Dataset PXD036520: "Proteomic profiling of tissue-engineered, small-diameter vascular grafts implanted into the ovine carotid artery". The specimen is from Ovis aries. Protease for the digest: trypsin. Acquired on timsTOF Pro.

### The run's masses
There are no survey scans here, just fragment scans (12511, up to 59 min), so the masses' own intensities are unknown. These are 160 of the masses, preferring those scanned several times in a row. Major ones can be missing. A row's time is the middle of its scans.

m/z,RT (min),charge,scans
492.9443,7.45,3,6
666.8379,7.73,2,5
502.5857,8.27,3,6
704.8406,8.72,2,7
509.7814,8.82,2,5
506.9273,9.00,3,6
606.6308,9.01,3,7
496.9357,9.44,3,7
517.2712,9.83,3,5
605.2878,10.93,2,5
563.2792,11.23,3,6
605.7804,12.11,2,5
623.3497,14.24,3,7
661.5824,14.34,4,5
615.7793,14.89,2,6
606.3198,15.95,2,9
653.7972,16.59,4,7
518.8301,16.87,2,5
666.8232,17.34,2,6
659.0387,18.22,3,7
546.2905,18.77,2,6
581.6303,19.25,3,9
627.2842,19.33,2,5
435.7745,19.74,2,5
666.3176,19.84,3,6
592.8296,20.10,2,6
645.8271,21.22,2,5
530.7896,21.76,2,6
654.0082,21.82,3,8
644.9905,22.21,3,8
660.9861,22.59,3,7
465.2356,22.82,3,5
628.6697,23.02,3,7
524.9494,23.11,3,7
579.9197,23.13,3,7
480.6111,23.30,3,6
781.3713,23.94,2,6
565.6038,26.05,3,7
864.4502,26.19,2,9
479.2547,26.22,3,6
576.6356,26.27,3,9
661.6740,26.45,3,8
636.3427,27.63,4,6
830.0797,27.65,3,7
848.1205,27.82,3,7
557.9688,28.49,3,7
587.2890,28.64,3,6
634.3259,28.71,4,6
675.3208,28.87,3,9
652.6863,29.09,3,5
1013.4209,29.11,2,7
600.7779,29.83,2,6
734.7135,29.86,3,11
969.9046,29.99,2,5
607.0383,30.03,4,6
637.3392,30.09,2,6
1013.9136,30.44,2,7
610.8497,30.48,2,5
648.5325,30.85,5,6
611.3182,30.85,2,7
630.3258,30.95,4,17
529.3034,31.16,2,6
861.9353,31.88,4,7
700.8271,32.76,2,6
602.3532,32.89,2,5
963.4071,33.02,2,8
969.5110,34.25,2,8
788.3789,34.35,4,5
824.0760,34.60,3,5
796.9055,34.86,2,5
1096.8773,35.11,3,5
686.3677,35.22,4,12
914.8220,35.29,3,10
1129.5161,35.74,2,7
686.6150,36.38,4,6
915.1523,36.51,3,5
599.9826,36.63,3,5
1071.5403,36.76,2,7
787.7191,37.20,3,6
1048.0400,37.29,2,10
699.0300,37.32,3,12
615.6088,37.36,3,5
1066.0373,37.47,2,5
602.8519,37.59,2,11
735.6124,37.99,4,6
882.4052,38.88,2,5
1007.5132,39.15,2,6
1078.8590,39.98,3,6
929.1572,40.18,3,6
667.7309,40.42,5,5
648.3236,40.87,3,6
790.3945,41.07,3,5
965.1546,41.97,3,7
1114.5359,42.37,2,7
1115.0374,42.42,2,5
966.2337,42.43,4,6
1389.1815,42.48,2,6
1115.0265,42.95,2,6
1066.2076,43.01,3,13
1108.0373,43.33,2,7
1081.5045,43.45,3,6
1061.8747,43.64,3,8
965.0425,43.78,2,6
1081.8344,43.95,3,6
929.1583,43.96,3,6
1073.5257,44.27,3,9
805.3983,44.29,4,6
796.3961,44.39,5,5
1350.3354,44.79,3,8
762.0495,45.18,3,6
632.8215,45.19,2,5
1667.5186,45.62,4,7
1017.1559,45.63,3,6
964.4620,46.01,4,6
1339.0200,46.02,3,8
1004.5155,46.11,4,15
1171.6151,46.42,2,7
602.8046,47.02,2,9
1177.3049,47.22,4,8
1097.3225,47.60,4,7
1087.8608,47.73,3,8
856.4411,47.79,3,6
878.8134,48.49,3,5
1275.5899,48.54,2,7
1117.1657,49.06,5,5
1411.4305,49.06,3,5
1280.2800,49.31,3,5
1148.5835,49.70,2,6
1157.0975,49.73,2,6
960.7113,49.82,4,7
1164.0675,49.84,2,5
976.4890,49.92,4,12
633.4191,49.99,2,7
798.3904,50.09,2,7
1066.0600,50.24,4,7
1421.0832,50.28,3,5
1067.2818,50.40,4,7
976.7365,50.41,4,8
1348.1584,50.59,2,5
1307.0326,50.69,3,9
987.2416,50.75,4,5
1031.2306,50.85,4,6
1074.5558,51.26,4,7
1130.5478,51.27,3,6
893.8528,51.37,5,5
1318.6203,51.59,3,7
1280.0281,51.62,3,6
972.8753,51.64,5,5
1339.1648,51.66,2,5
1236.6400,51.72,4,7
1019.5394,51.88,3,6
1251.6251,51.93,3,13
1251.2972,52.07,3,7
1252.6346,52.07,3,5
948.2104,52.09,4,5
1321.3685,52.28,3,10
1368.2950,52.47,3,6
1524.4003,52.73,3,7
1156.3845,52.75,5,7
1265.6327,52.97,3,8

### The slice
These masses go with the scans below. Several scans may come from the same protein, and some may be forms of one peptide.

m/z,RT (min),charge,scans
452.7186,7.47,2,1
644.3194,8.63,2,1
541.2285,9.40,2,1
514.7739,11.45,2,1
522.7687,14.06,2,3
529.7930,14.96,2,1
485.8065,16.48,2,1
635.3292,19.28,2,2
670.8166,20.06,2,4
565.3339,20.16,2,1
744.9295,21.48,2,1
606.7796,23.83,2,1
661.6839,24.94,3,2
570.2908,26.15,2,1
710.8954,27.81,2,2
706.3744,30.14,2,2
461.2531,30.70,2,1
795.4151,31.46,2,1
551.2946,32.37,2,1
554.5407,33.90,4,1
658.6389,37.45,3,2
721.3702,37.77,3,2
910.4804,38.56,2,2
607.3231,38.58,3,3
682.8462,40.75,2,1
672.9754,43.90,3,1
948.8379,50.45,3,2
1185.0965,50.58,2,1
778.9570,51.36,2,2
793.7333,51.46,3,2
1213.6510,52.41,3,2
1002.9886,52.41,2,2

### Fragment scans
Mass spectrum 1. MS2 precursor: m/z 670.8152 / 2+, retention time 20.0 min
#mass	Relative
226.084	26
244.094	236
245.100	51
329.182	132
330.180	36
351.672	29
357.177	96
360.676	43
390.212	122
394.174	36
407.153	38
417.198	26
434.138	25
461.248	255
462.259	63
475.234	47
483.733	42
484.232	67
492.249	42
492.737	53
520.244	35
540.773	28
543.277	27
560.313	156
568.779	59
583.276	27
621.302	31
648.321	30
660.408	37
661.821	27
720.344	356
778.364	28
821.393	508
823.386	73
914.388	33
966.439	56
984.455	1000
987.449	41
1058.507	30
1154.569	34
Likeliest peptide: DAGIYTC[Carbamidomethyl]VATNR
Chance of being right: 99%
Interpreted peaks:
b3-H2O 226.08
b3 244.09
a4 329.18
y6-H2O(2+) 351.67
b4 357.18
y6(2+) 360.68
y3 390.21
y4 461.25
y8-H2O(2+) 483.73
a5 492.25
y8(2+) 492.74
b5 520.24
y5 560.31
y10-H2O(2+) 568.78
p-H2O(2+) 661.82
y6 720.34
y7 821.39
y8-H2O 966.44
y8 984.46
y10 1154.57

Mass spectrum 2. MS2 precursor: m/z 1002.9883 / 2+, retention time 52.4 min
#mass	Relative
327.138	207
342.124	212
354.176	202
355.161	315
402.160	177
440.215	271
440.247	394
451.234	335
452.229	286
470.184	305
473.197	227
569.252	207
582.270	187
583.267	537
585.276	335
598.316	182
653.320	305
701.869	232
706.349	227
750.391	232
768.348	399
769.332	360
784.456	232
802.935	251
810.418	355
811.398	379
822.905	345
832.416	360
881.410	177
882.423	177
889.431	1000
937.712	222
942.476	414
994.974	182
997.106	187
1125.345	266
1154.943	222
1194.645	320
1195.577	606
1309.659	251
Likeliest peptide: NLDPEQLSQVLDAMFER
Chance of being right: 95%
Interpreted peaks:
internal PEQ 355.16
b4 440.22
y3 451.23
b5 569.25
y4 582.27
y5 653.32
y6 768.35
y14-H2O(2+) 822.91
y7 881.41
y15(2+) 889.43
y10 1195.58

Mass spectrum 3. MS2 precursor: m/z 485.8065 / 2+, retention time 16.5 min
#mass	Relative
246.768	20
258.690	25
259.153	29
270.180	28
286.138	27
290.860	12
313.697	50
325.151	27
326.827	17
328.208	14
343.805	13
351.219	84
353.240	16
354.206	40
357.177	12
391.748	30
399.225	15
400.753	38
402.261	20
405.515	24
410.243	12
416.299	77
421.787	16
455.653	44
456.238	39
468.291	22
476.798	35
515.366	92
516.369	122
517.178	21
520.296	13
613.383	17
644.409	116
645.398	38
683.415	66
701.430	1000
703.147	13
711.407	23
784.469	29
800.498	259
Likeliest peptide: GLVGEVIKR
Chance of being right: 99%
Interpreted peaks:
b3 270.18
internal VGE 286.14
y6(2+) 351.22
y7-H2O(2+) 391.75
internal LVGE 399.23
y7(2+) 400.75
y3 416.30
p-H2O(2+) 476.80
y4 515.37
y5 644.41
y6-H2O 683.42
y6 701.43
y7 800.50

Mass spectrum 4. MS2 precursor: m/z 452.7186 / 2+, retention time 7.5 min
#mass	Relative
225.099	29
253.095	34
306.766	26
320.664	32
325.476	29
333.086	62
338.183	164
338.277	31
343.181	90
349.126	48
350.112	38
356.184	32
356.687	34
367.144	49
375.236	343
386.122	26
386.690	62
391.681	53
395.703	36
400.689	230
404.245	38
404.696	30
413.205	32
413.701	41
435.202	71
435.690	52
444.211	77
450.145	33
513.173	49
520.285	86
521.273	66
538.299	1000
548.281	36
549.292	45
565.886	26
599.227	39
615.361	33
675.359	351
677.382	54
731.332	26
Likeliest peptide: NDHYSIR
Chance of being right: 99%
Interpreted peaks:
internal DH-CO 225.10
internal DH 253.10
y5(2+) 338.18
b3-H2O 349.13
b3-NH3 350.11
y3 375.24
y6-H2O(2+) 386.69
b4-NH3 513.17
y4-H2O 520.29
y4-NH3 521.27
y4 538.30
b5-H2O 599.23
y5 675.36

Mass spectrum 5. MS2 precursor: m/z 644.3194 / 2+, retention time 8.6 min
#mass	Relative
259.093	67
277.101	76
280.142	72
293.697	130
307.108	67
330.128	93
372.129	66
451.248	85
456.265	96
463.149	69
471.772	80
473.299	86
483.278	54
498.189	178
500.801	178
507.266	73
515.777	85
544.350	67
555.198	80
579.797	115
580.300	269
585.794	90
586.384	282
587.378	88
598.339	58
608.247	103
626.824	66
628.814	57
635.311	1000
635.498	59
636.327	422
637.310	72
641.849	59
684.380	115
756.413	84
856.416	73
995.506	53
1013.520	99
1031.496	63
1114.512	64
Likeliest peptide: EQEEADIAARR
Chance of being right: 99%
Interpreted peaks:
internal EE 259.09
y5(2+) 293.70
y8(2+) 451.25
y4-NH3 456.27
y4 473.30
b4-H2O 498.19
y9-NH3(2+) 507.27
y9(2+) 515.78
y10(2+) 579.80
y5 586.38
p-H2O(2+) 635.31
y6-NH3 684.38
y9-NH3 1013.52

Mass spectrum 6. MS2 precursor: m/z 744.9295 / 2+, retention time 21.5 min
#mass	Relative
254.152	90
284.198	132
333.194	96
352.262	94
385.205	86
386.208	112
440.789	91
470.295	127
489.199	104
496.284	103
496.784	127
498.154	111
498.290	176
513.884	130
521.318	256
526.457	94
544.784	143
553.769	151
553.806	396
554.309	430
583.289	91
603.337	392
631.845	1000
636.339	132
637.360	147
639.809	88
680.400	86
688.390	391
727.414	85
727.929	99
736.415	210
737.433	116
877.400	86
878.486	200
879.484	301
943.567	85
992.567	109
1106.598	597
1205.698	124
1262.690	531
Likeliest peptide: IIGVDINKDKFAR
Chance of being right: 99%
Interpreted peaks:
b3 284.20
a5 470.30
y8(2+) 496.28
y8(2+)+i 496.78
b5 498.29
y4 521.32
y9(2+) 553.81
y9(2+)+i 554.31
y10(2+) 603.34
y11(2+) 631.85
y5 636.34
y12(2+) 688.39
p-NH3(2+) 736.42
y7 878.49
y9 1106.60
y11 1262.69

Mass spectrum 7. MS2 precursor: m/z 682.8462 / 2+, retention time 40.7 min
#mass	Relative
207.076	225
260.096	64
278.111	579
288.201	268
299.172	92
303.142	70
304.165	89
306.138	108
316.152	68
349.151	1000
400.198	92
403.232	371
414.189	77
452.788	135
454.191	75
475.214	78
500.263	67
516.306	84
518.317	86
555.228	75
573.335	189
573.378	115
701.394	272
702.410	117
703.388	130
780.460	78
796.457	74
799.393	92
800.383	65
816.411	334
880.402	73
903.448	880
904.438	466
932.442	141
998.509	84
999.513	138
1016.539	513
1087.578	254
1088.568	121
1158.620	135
Likeliest peptide: [Carbamyl]-YAALSDQGLDIR
Chance of being right: 90%
Interpreted peaks:
b1 207.08
b2 278.11
y2 288.20
internal QGL 299.17
internal LSD 316.15
b3 349.15
y7-NH3(2+) 400.20
y3 403.23
y9-NH3(2+) 500.26
y4 516.31
y5 573.34
y6 701.39
y7-NH3 799.39
y7 816.41
y8 903.45
y9-H2O 998.51
y9-NH3 999.51
y9 1016.54
y10 1087.58
y11 1158.62

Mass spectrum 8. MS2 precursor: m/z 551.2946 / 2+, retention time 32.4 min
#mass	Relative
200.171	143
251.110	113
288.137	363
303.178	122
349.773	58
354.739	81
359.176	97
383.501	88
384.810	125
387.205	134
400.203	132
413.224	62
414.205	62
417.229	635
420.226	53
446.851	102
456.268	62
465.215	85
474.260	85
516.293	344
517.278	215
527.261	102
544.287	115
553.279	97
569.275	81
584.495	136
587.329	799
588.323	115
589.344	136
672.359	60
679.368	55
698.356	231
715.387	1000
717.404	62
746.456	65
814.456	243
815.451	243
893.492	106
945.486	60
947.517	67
Likeliest peptide: [Carbamyl]-LMVQAVNQR
Chance of being right: 85%
Interpreted peaks:
b2 288.14
y2 303.18
internal MVQ 359.18
b3 387.21
y3 417.23
y4 516.29
b5-NH3 569.28
y5 587.33
y6-NH3 698.36
y6 715.39
y7 814.46
y8 945.49

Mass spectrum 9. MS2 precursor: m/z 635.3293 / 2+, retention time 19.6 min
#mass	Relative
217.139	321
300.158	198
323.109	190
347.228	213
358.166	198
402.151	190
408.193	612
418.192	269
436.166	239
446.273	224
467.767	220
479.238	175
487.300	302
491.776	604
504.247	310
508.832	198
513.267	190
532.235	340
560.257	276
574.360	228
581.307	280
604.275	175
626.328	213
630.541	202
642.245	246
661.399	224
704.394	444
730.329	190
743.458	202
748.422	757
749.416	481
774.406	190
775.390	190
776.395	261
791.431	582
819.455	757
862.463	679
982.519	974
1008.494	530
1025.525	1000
Likeliest peptide: LMYNSSNTVLK
Chance of being right: 99%
Interpreted peaks:
a2 217.14
b3 408.19
y9(2+) 513.27
y5 574.36
p-H2O(2+) 626.33
y6 661.40
y7 748.42
y8 862.46
y9-NH3 1008.49
y9 1025.53

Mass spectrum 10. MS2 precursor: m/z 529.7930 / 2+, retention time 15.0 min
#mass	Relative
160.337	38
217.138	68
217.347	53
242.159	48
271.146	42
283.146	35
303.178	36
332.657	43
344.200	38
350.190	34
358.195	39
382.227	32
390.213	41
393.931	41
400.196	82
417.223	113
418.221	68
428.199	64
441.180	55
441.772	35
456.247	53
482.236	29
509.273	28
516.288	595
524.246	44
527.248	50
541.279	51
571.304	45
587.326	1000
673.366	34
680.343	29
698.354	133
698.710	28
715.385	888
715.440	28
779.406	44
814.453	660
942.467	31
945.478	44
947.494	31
Relative to scan 8, the neutral mass is about 43.00 Da lighter. The peaks in common include scan 8's y2, y3, y4, y5, y6 and y7. Shifted by that mass: that scan's b3 to 344.20.
Likeliest peptide: LMVQAVNQR
Chance of being right: 99%
Interpreted peaks:
a2 217.14
y2 303.18
b3 344.20
y6(2+) 358.20
y3-NH3 400.20
y3 417.22
y4 516.29
y5 587.33
y6-NH3 698.35
y6 715.39
y7 814.45

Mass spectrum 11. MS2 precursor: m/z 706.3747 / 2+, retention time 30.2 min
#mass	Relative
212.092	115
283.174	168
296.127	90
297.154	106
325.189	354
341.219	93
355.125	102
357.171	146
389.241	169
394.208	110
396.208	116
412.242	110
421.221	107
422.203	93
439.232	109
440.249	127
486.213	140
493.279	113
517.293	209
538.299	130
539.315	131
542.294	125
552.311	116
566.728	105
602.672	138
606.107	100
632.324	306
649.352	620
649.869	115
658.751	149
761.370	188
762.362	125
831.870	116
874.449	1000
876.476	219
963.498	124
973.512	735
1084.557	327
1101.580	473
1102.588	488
Likeliest peptide: GGPVQVLEDQELK
Chance of being right: 99%
Interpreted peaks:
internal PVQ 325.19
internal QVL 341.22
y3 389.24
b5-H2O 421.22
b5-NH3 422.20
b5 439.23
y4 517.29
b6 538.30
y9-H2O(2+) 542.29
y5 632.32
y11(2+) 649.35
y6 761.37
y7 874.45
y8 973.51
y9-NH3 1084.56
y9 1101.58
y9+i 1102.59

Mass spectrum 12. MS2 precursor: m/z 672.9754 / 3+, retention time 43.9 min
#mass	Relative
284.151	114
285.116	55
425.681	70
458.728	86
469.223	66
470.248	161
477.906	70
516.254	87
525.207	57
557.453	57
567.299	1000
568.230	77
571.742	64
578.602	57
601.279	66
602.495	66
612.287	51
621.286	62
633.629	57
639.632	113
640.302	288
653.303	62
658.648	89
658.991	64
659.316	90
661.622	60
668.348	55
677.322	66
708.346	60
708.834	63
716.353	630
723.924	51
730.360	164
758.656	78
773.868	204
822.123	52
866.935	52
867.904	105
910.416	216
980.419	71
Likeliest peptide: [Carbamyl]-GPSWDPFRDWYPAHSR
Chance of being right: 85%
Interpreted peaks:
y5(2+) 284.15
b3 285.12
y7(2+) 458.73
y4 470.25
internal DPFR 516.25
y5 567.30
y15(3+) 639.63
y10-NH3(2+) 659.32
y11(2+) 716.35
y6 730.36
y12(2+) 773.87
y14(2+) 910.42

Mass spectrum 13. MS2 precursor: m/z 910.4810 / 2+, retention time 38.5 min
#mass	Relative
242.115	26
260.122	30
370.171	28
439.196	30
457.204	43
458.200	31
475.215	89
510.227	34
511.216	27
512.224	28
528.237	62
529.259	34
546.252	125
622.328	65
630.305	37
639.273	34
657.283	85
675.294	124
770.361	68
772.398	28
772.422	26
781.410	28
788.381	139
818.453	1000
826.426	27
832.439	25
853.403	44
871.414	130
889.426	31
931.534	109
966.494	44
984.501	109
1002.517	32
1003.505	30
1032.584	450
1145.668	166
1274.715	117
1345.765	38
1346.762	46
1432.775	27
Likeliest peptide: SATQSAEITIPVTFQAR
Chance of being right: 99%
Interpreted peaks:
b3-H2O 242.12
b3 260.12
b4-H2O 370.17
b5-H2O 457.20
b5 475.22
b6-H2O 528.24
b6 546.25
y5 622.33
b7-H2O 657.28
b7 675.29
b8-H2O 770.36
b8 788.38
y7 818.45
b9-H2O 871.41
b9 889.43
y8 931.53
b10-H2O 984.50
b10 1002.52
y9 1032.58
y10 1145.67
y11 1274.72
y12 1345.77
y12+i 1346.76
y13 1432.78

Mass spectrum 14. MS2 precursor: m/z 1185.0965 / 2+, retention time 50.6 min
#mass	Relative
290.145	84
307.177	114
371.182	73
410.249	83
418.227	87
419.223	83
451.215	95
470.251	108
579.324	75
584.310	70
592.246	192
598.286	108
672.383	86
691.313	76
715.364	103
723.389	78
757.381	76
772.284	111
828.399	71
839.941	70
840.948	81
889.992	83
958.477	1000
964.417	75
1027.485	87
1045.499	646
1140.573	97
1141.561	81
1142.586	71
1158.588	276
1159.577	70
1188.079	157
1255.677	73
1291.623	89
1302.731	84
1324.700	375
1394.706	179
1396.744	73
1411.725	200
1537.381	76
Likeliest peptide: AAFQPEAGPSALALSPGLVESEDL
Chance of being right: 90%
Interpreted peaks:
b3 290.15
y5 592.25
y6 691.31
y9 958.48
b11 1027.49
y10 1045.50
b12 1140.57
y11 1158.59
b14 1324.70
b15-NH3 1394.71
b15 1411.73

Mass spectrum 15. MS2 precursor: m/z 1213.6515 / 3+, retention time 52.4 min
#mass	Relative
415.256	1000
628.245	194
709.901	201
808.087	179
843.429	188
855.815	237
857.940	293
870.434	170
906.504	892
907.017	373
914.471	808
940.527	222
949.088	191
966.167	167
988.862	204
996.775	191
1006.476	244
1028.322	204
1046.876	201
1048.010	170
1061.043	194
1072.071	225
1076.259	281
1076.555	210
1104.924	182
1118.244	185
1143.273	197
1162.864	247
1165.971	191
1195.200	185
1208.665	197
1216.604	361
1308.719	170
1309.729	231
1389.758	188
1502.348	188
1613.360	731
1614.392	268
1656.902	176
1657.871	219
Likeliest peptide: LTISPDYAYGATGHPGIIPPNATLIFDVELLKLE
Chance of being right: 60%
Interpreted peaks:
b4 415.26
b8-H2O 843.43
b17(2+) 857.94
y16(2+) 906.50
b18(2+) 914.47
y8-H2O 940.53
b9-H2O 1006.48
y26(2+) 1389.76

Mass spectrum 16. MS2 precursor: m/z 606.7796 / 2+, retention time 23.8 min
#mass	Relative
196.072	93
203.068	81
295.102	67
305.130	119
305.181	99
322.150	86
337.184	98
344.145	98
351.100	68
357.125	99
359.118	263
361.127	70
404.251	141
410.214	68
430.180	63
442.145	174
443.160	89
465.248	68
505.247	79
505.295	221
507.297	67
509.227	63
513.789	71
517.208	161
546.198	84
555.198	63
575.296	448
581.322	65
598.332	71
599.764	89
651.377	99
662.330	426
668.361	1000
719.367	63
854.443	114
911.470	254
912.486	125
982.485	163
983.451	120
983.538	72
Likeliest peptide: DDAGWYTVSAK
Chance of being right: 99%
Interpreted peaks:
a2 203.07
y3 305.18
b4 359.12
y4 404.25
y5 505.30
y6 668.36
y7 854.44
y8 911.47
y9 982.49

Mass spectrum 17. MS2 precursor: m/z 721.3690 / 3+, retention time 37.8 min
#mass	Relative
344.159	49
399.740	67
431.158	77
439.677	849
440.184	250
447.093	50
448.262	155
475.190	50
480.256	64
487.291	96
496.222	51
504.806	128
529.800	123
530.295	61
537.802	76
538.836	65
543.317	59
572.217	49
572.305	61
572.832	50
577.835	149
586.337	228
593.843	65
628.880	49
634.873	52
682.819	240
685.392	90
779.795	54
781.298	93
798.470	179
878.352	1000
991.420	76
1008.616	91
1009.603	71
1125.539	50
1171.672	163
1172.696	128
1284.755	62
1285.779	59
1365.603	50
Likeliest peptide: LKAGDTVIPLYIPQC[Carbamidomethyl]GEC[Carbamidomethyl]K
Chance of being right: 90%
Interpreted peaks:
b8(2+) 399.74
y7-NH3(2+) 431.16
y7(2+) 439.68
b9(2+) 448.26
y4-H2O 475.19
internal IPLY 487.29
y8(2+) 496.22
b10(2+) 504.81
internal PQC[Carbamidomethyl]GE 572.22
b11-NH3(2+) 577.84
b11(2+) 586.34
y11(2+) 682.82
b7 685.39
y6 781.30
b8 798.47
y7 878.35
y8 991.42
b10 1008.62
b11 1171.67
b12 1284.76

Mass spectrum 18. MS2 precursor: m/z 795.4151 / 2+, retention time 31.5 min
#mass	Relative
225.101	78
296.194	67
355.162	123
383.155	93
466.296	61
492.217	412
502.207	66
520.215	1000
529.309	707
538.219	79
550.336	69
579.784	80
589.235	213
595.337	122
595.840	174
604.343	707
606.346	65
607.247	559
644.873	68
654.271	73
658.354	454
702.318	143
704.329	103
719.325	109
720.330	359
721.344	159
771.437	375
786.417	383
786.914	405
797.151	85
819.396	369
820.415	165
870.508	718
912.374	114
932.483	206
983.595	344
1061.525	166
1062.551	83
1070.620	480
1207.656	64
Likeliest peptide: EN[Ammonia-loss]GVHSLVIEPVSAR
Chance of being right: 70%
Interpreted peaks:
a4 355.16
b4 383.16
a5 492.22
b5-H2O 502.21
b5 520.22
y5 529.31
b6-H2O 589.24
y11-H2O(2+) 595.34
y11-H2O(2+)+i 595.84
y11(2+) 604.34
b6 607.25
y12-H2O(2+) 644.87
y6 658.35
b7-H2O 702.32
b7 720.33
y7 771.44
p-H2O(2+) 786.42
p-H2O(2+)+i 786.91
b8 819.40
y8 870.51
b9 932.48
y9 983.60
b10 1061.53
y10 1070.62

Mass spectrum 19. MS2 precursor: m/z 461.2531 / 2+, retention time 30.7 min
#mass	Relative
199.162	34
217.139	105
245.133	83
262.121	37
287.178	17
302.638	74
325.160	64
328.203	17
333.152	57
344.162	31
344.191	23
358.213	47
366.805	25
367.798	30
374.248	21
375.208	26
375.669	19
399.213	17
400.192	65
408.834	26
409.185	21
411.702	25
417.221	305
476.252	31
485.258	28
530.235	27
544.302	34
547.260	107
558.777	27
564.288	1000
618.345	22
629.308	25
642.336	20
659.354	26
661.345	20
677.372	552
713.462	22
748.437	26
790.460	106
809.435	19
Likeliest peptide: MLLFGGAGR
Chance of being right: 99%
Interpreted peaks:
a2 217.14
b2 245.13
b3 358.21
y5-NH3 400.19
y5 417.22
b5-H2O 544.30
y6-NH3 547.26
y6 564.29
y7 677.37
y8 790.46

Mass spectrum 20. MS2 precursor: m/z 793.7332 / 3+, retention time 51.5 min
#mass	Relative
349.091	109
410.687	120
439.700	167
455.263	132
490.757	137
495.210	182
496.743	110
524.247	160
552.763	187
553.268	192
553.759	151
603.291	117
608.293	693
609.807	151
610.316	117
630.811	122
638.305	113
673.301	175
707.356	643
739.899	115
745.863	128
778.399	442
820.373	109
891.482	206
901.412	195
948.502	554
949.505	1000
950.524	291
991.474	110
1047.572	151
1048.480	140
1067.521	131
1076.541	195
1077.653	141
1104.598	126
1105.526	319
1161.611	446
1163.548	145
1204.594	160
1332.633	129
Likeliest peptide: VEPGSTC[Carbamidomethyl]AVFGLGGVGLAVIMGC[Carbamidomethyl]K
Chance of being right: 90%
Interpreted peaks:
y4 495.21
b6-H2O 553.27
y5 608.29
y6 707.36
y15(2+) 739.90
y7 778.40
y8 891.48
b9 901.41
y9 948.50
y10 1047.57
b10 1048.48
y22-NH3(2+) 1067.52
y11 1104.60
y12 1161.61
b14 1332.63

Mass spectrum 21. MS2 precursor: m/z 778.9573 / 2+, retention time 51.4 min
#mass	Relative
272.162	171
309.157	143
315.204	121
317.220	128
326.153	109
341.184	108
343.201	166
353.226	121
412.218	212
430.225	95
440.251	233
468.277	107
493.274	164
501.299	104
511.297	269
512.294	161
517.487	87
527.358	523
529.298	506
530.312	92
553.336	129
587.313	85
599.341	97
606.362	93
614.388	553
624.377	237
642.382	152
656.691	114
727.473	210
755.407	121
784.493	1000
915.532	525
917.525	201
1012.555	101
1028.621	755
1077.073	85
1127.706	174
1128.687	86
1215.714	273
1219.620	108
Likeliest peptide: SALASVIMGLSPILGK
Chance of being right: 99%
Interpreted peaks:
b3 272.16
a4 315.20
y3 317.22
b4 343.20
b5-H2O 412.22
b5 430.23
y5 527.36
b6 529.30
y6 614.39
b7-H2O 624.38
b7 642.38
y7 727.47
b8-H2O 755.41
y8 784.49
y9 915.53
b11-H2O 1012.56
y10 1028.62

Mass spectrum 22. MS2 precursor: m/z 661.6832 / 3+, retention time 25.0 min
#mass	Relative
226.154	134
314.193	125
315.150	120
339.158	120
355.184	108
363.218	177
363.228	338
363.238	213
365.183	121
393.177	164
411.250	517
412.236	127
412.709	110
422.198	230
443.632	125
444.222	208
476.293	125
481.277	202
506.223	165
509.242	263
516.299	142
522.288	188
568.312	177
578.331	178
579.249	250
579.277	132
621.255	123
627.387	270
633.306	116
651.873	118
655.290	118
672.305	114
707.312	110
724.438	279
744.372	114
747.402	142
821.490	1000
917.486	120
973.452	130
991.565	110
Likeliest peptide: LDVYTQWQQPPPSAKPK
Chance of being right: 60%
Interpreted peaks:
y2-H2O 226.15
y6(2+) 314.19
internal YTQ 393.18
y8(2+) 411.25
internal PPSAK 481.28
internal PPPSAK 578.33
y6 627.39
y7 724.44
y8 821.49

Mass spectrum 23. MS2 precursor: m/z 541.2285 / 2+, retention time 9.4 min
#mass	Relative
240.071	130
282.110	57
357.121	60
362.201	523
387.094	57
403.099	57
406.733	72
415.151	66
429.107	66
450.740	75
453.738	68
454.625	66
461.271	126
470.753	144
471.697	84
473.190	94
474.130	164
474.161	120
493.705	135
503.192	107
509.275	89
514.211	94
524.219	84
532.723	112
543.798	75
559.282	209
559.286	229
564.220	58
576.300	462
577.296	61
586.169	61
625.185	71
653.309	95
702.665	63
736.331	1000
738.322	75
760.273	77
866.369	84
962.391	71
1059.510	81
Likeliest peptide: [Acetyl]-SSEC[Carbamidomethyl]DVGASK
Chance of being right: 90%
Interpreted peaks:
y4 362.20
y5 461.27
p-NH3(2+) 532.72
y6-NH3 559.28
y6 576.30
y7 736.33

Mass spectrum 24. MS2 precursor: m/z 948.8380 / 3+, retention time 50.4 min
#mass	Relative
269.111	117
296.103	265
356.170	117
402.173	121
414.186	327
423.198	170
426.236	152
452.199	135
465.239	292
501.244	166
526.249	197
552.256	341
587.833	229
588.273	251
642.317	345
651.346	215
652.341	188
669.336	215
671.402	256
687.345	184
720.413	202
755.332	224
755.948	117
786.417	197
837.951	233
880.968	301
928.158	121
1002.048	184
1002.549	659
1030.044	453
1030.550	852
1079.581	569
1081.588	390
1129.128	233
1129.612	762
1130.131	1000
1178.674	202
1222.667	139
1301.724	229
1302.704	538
Likeliest peptide: GWGTSVVVGVAASGEEIATRPFQLVTGR
Chance of being right: 90%
Interpreted peaks:
b4 402.17
y10(2+) 587.83
b6 588.27
b7-H2O 669.34
b7 687.35
b8 786.42
y16(2+) 880.97
y20(2+) 1030.04
y20(2+)+i 1030.55
y21(2+) 1079.58
y22(2+) 1129.13
y23(2+) 1178.67

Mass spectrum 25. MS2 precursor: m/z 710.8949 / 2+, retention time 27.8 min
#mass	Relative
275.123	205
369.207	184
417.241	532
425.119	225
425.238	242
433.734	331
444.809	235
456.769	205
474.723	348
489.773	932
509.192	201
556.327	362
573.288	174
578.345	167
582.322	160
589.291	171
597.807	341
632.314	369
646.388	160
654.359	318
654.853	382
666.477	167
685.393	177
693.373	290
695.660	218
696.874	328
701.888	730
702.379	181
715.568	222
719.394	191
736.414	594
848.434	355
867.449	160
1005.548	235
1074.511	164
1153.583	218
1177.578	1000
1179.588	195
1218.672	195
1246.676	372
Likeliest peptide: LISEIEYRLER
Chance of being right: 99%
Interpreted peaks:
y3 417.24
b4-H2O 425.24
y7(2+) 489.77
b5 556.33
y9-NH3(2+) 589.29
y9(2+) 597.81
y10(2+) 654.36
p-H2O(2+) 701.89
p-NH3(2+) 702.38
y5-NH3 719.39
y5 736.41
b7 848.43
y9-NH3 1177.58
a10 1218.67
b10 1246.68

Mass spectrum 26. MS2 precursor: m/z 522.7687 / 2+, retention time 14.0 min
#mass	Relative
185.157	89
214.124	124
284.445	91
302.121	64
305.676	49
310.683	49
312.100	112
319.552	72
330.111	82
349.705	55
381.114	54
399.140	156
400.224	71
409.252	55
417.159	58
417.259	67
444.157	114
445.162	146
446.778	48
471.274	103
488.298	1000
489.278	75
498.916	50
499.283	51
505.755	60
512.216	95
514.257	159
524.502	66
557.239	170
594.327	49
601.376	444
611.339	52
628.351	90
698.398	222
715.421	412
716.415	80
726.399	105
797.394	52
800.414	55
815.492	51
Likeliest peptide: C[Pyro-carbamidomethyl]SVNLANKR
Chance of being right: 55%
Interpreted peaks:
a3 302.12
b3-H2O 312.10
b3 330.11
y6-NH3(2+) 349.71
y3-NH3 400.22
y3 417.26
b4 444.16
y4-NH3 471.27
y4 488.30
p-NH3(2+) 514.26
b5 557.24
y5 601.38
y6-NH3 698.40
y6 715.42

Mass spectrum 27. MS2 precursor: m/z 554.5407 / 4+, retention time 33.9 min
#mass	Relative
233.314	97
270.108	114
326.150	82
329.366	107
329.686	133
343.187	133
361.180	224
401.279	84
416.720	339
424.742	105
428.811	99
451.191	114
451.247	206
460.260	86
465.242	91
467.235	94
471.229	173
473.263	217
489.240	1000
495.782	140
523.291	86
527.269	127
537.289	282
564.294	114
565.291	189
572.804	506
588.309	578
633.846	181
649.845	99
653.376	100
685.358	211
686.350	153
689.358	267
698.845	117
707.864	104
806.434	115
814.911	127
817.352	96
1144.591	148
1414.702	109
Likeliest peptide: FFRPHFLQAPGDLTVQEGR
Chance of being right: 99%
Interpreted peaks:
internal PGD 270.11
b5(2+) 343.19
y3 361.18
b6(2+) 416.72
b3 451.25
y4-H2O 471.23
b7(2+) 473.26
y4 489.24
y10-H2O(2+) 527.27
b8(2+) 537.29
b9-NH3(2+) 564.29
b9(2+) 572.80
y5 588.31
b11(2+) 649.85
b5 685.36
y6 689.36
b12-NH3(2+) 698.85
b9 1144.59

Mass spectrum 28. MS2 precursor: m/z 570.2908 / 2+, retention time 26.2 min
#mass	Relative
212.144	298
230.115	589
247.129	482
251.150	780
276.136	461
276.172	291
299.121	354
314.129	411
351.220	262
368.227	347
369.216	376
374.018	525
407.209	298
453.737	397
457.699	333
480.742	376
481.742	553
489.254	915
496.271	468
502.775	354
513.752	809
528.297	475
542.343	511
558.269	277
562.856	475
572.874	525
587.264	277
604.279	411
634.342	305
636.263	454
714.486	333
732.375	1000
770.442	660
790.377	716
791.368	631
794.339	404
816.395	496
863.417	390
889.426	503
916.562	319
Likeliest peptide: LHVWDWQR
Chance of being right: 98%
Interpreted peaks:
b2 251.15
y3 489.25
y7(2+) 513.75
y4-NH3 587.26
y4 604.28
y5 790.38
y6 889.43

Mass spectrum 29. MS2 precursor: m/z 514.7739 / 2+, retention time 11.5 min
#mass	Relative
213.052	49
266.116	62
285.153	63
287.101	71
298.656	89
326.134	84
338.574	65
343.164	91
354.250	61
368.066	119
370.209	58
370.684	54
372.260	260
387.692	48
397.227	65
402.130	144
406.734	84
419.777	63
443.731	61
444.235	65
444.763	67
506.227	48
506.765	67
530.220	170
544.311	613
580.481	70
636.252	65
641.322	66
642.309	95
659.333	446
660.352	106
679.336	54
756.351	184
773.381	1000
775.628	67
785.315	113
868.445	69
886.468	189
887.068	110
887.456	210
Likeliest peptide: AALGGEQNLR
Chance of being right: 50%
Interpreted peaks:
b5 370.21
y5-NH3 642.31
y7-NH3 756.35
y7 773.38
y8 886.47

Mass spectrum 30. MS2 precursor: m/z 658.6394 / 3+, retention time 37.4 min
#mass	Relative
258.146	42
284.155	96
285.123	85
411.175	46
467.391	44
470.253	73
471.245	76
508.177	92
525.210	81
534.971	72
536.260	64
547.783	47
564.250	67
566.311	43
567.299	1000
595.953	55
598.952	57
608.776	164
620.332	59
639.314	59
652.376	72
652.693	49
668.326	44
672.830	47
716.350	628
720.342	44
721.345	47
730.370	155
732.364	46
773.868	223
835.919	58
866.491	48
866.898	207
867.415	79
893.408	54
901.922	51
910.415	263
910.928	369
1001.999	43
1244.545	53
Relative to scan 12, the neutral mass is about 43.01 Da lighter. Recurring here: scan 12's y4, y5, y5(2+), y6, y11(2+), y12(2+) and y14(2+).
Likeliest peptide: GPSWDPFRDWYPAHSR
Chance of being right: 90%
Interpreted peaks:
y5(2+) 284.16
y4 470.25
b5-H2O 525.21
y5 567.30
y11(2+) 716.35
y6 730.37
y12(2+) 773.87
y13(2+) 866.90
y14-NH3(2+) 901.92
y14(2+) 910.42
b10 1244.55

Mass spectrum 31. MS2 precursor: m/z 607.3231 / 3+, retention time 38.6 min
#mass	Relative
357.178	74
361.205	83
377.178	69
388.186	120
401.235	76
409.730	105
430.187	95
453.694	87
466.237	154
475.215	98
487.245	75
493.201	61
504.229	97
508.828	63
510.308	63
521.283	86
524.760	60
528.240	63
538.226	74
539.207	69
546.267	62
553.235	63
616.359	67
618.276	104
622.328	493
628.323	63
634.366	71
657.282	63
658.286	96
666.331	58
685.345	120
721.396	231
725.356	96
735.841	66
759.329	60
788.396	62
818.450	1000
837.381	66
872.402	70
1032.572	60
Same neutral mass as scan 13, at another charge and at about the same time. The peaks in common include scan 13's b5, y5, y7 and y9.
Likeliest peptide: SATQSAEITIPVTFQAR
Chance of being right: 90%
Interpreted peaks:
y6(2+) 361.21
b4 388.19
y7(2+) 409.73
b5 475.22
y4 521.28
b6-H2O 528.24
y5 622.33
b7-H2O 657.28
y6 721.40
y7 818.45
b9-NH3 872.40
y9 1032.57

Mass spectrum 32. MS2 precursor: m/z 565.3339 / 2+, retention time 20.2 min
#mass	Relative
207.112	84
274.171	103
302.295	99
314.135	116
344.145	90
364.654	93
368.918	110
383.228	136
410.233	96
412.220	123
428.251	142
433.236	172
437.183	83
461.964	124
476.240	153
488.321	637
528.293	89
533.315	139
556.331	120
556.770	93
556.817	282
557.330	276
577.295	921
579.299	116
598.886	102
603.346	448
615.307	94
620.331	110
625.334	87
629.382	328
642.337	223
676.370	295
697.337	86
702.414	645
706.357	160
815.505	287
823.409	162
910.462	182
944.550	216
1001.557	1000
Likeliest peptide: KGEIVDTVLR
Chance of being right: 99%
Interpreted peaks:
b4-H2O 410.23
b4 428.25
y4 488.32
p-H2O(2+) 556.33
p-NH3(2+) 556.82
y5 603.35
b6 642.34
y6 702.41
y7 815.51
y8 944.55
y9 1001.56

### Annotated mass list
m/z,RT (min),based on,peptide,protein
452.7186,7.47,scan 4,NDHYSIR,Palladin (A0A836D5C4)
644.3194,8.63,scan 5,EQEEADIAARR,Sorbin and SH3 domain-containing protein 1 (A0A836CSE3)
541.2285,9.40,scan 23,[Acetyl]-SSEC[Carbamidomethyl]DVGASK,Sorbin and SH3 domain-containing protein 1 (A0A836CSE3)
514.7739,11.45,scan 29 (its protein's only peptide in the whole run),AALGGEQNLR (only a guess),"ZNF286A, if the peptide is right (rests on one peptide)"
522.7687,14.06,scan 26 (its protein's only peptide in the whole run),C[Pyro-carbamidomethyl]SVNLANKR (uncertain),"Four and a half LIM domains protein 1 (A0A835ZL72), if the peptide is right (rests on one peptide)"
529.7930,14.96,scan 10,LMVQAVNQR,Palladin (A0A836D5C4)
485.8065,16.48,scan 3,GLVGEVIKR,Nucleoside diphosphate kinase (A0A835ZYB4)
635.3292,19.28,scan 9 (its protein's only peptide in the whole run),LMYNSSNTVLK,MYO1D (rests on one peptide)
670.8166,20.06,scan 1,DAGIYTC[Carbamidomethyl]VATNR,Palladin (A0A836D5C4)
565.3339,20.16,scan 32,KGEIVDTVLR,COMT
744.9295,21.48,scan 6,IIGVDINKDKFAR,Alcohol dehydrogenase class-3 (A0A836D4G2)
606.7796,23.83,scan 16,DDAGWYTVSAK,Palladin (A0A836D5C4)
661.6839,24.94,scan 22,LDVYTQWQQPPPSAKPK (uncertain),"Palladin (A0A836D5C4), if the peptide is right"
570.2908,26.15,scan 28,LHVWDWQR,SELENBP1
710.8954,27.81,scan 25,LISEIEYRLER,Palladin (A0A836D5C4)
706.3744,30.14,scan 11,GGPVQVLEDQELK,SELENBP1
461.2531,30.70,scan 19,MLLFGGAGR,Olfactomedin-like domain-containing protein (A0A836CY40)
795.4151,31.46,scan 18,EN[Ammonia-loss]GVHSLVIEPVSAR (uncertain),"Palladin (A0A836D5C4), if the peptide is right"
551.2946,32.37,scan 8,[Carbamyl]-LMVQAVNQR,Palladin (A0A836D5C4)
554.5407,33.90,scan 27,FFRPHFLQAPGDLTVQEGR,Palladin (A0A836D5C4)
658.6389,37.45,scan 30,GPSWDPFRDWYPAHSR,Heat shock protein beta-1 (A0A6P7DEW2)
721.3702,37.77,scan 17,LKAGDTVIPLYIPQC[Carbamidomethyl]GEC[Carbamidomethyl]K,Alcohol dehydrogenase class-3 (A0A836D4G2)
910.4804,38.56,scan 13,SATQSAEITIPVTFQAR,Heat shock protein beta-1 (A0A6P7DEW2)
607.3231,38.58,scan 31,SATQSAEITIPVTFQAR,Heat shock protein beta-1 (A0A6P7DEW2)
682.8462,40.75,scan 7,[Carbamyl]-YAALSDQGLDIR,Palladin (A0A836D5C4)
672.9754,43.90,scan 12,[Carbamyl]-GPSWDPFRDWYPAHSR,Heat shock protein beta-1 (A0A6P7DEW2)
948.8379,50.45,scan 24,GWGTSVVVGVAASGEEIATRPFQLVTGR,Alcohol dehydrogenase class-3 (A0A836D4G2)
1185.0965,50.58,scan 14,AAFQPEAGPSALALSPGLVESEDL,Palladin (A0A836D5C4)
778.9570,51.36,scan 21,SALASVIMGLSPILGK,PPP2R1A
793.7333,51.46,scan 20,VEPGSTC[Carbamidomethyl]AVFGLGGVGLAVIMGC[Carbamidomethyl]K,Alcohol dehydrogenase class-3 (A0A836D4G2)
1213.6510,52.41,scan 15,LTISPDYAYGATGHPGIIPPNATLIFDVELLKLE (uncertain),"peptidylprolyl isomerase (A0A835ZVY6), if the peptide is right"
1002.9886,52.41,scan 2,NLDPEQLSQVLDAMFER,cAMP-dependent protein kinase type II-alpha regulatory subunit (A0A6P3YN42)

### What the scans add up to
- Scans 1, 4, 7, 8, 10, 14, 16, 25 and 27: 8 peptides of Palladin (JEQ12_009377, A0A836D5C4). These scans cover residues 619-629, 696-702, 741-749, 783-801, 853-864, 952-962 and 999-1034 of its 1034 residues. Scans 18 and 22 may belong here too.
- Scans 5 and 23: 2 peptides of Sorbin and SH3 domain-containing protein 1 (JEQ12_011530, A0A836CSE3). These scans cover residues 2-11 and 578-588 of its 862 residues.
- Scans 6, 17, 20 and 24: 4 peptides of Alcohol dehydrogenase class-3 (JEQ12_017264, A0A836D4G2). These scans cover residues 608-626, 714-737, 744-756 and 810-837 of its 899 residues.
- Scans 11 and 28: 2 peptides of Selenium binding protein 1 (SELENBP1, A0AC11EF43). These scans cover residues 228-235 and 358-370 of its 472 residues.
- Scans 12, 13, 30 and 31: 2 peptides of Heat shock protein beta-1 (JEQ12_012626, A0A6P7DEW2). These scans cover residues 13-28 and 168-184 of its 201 residues.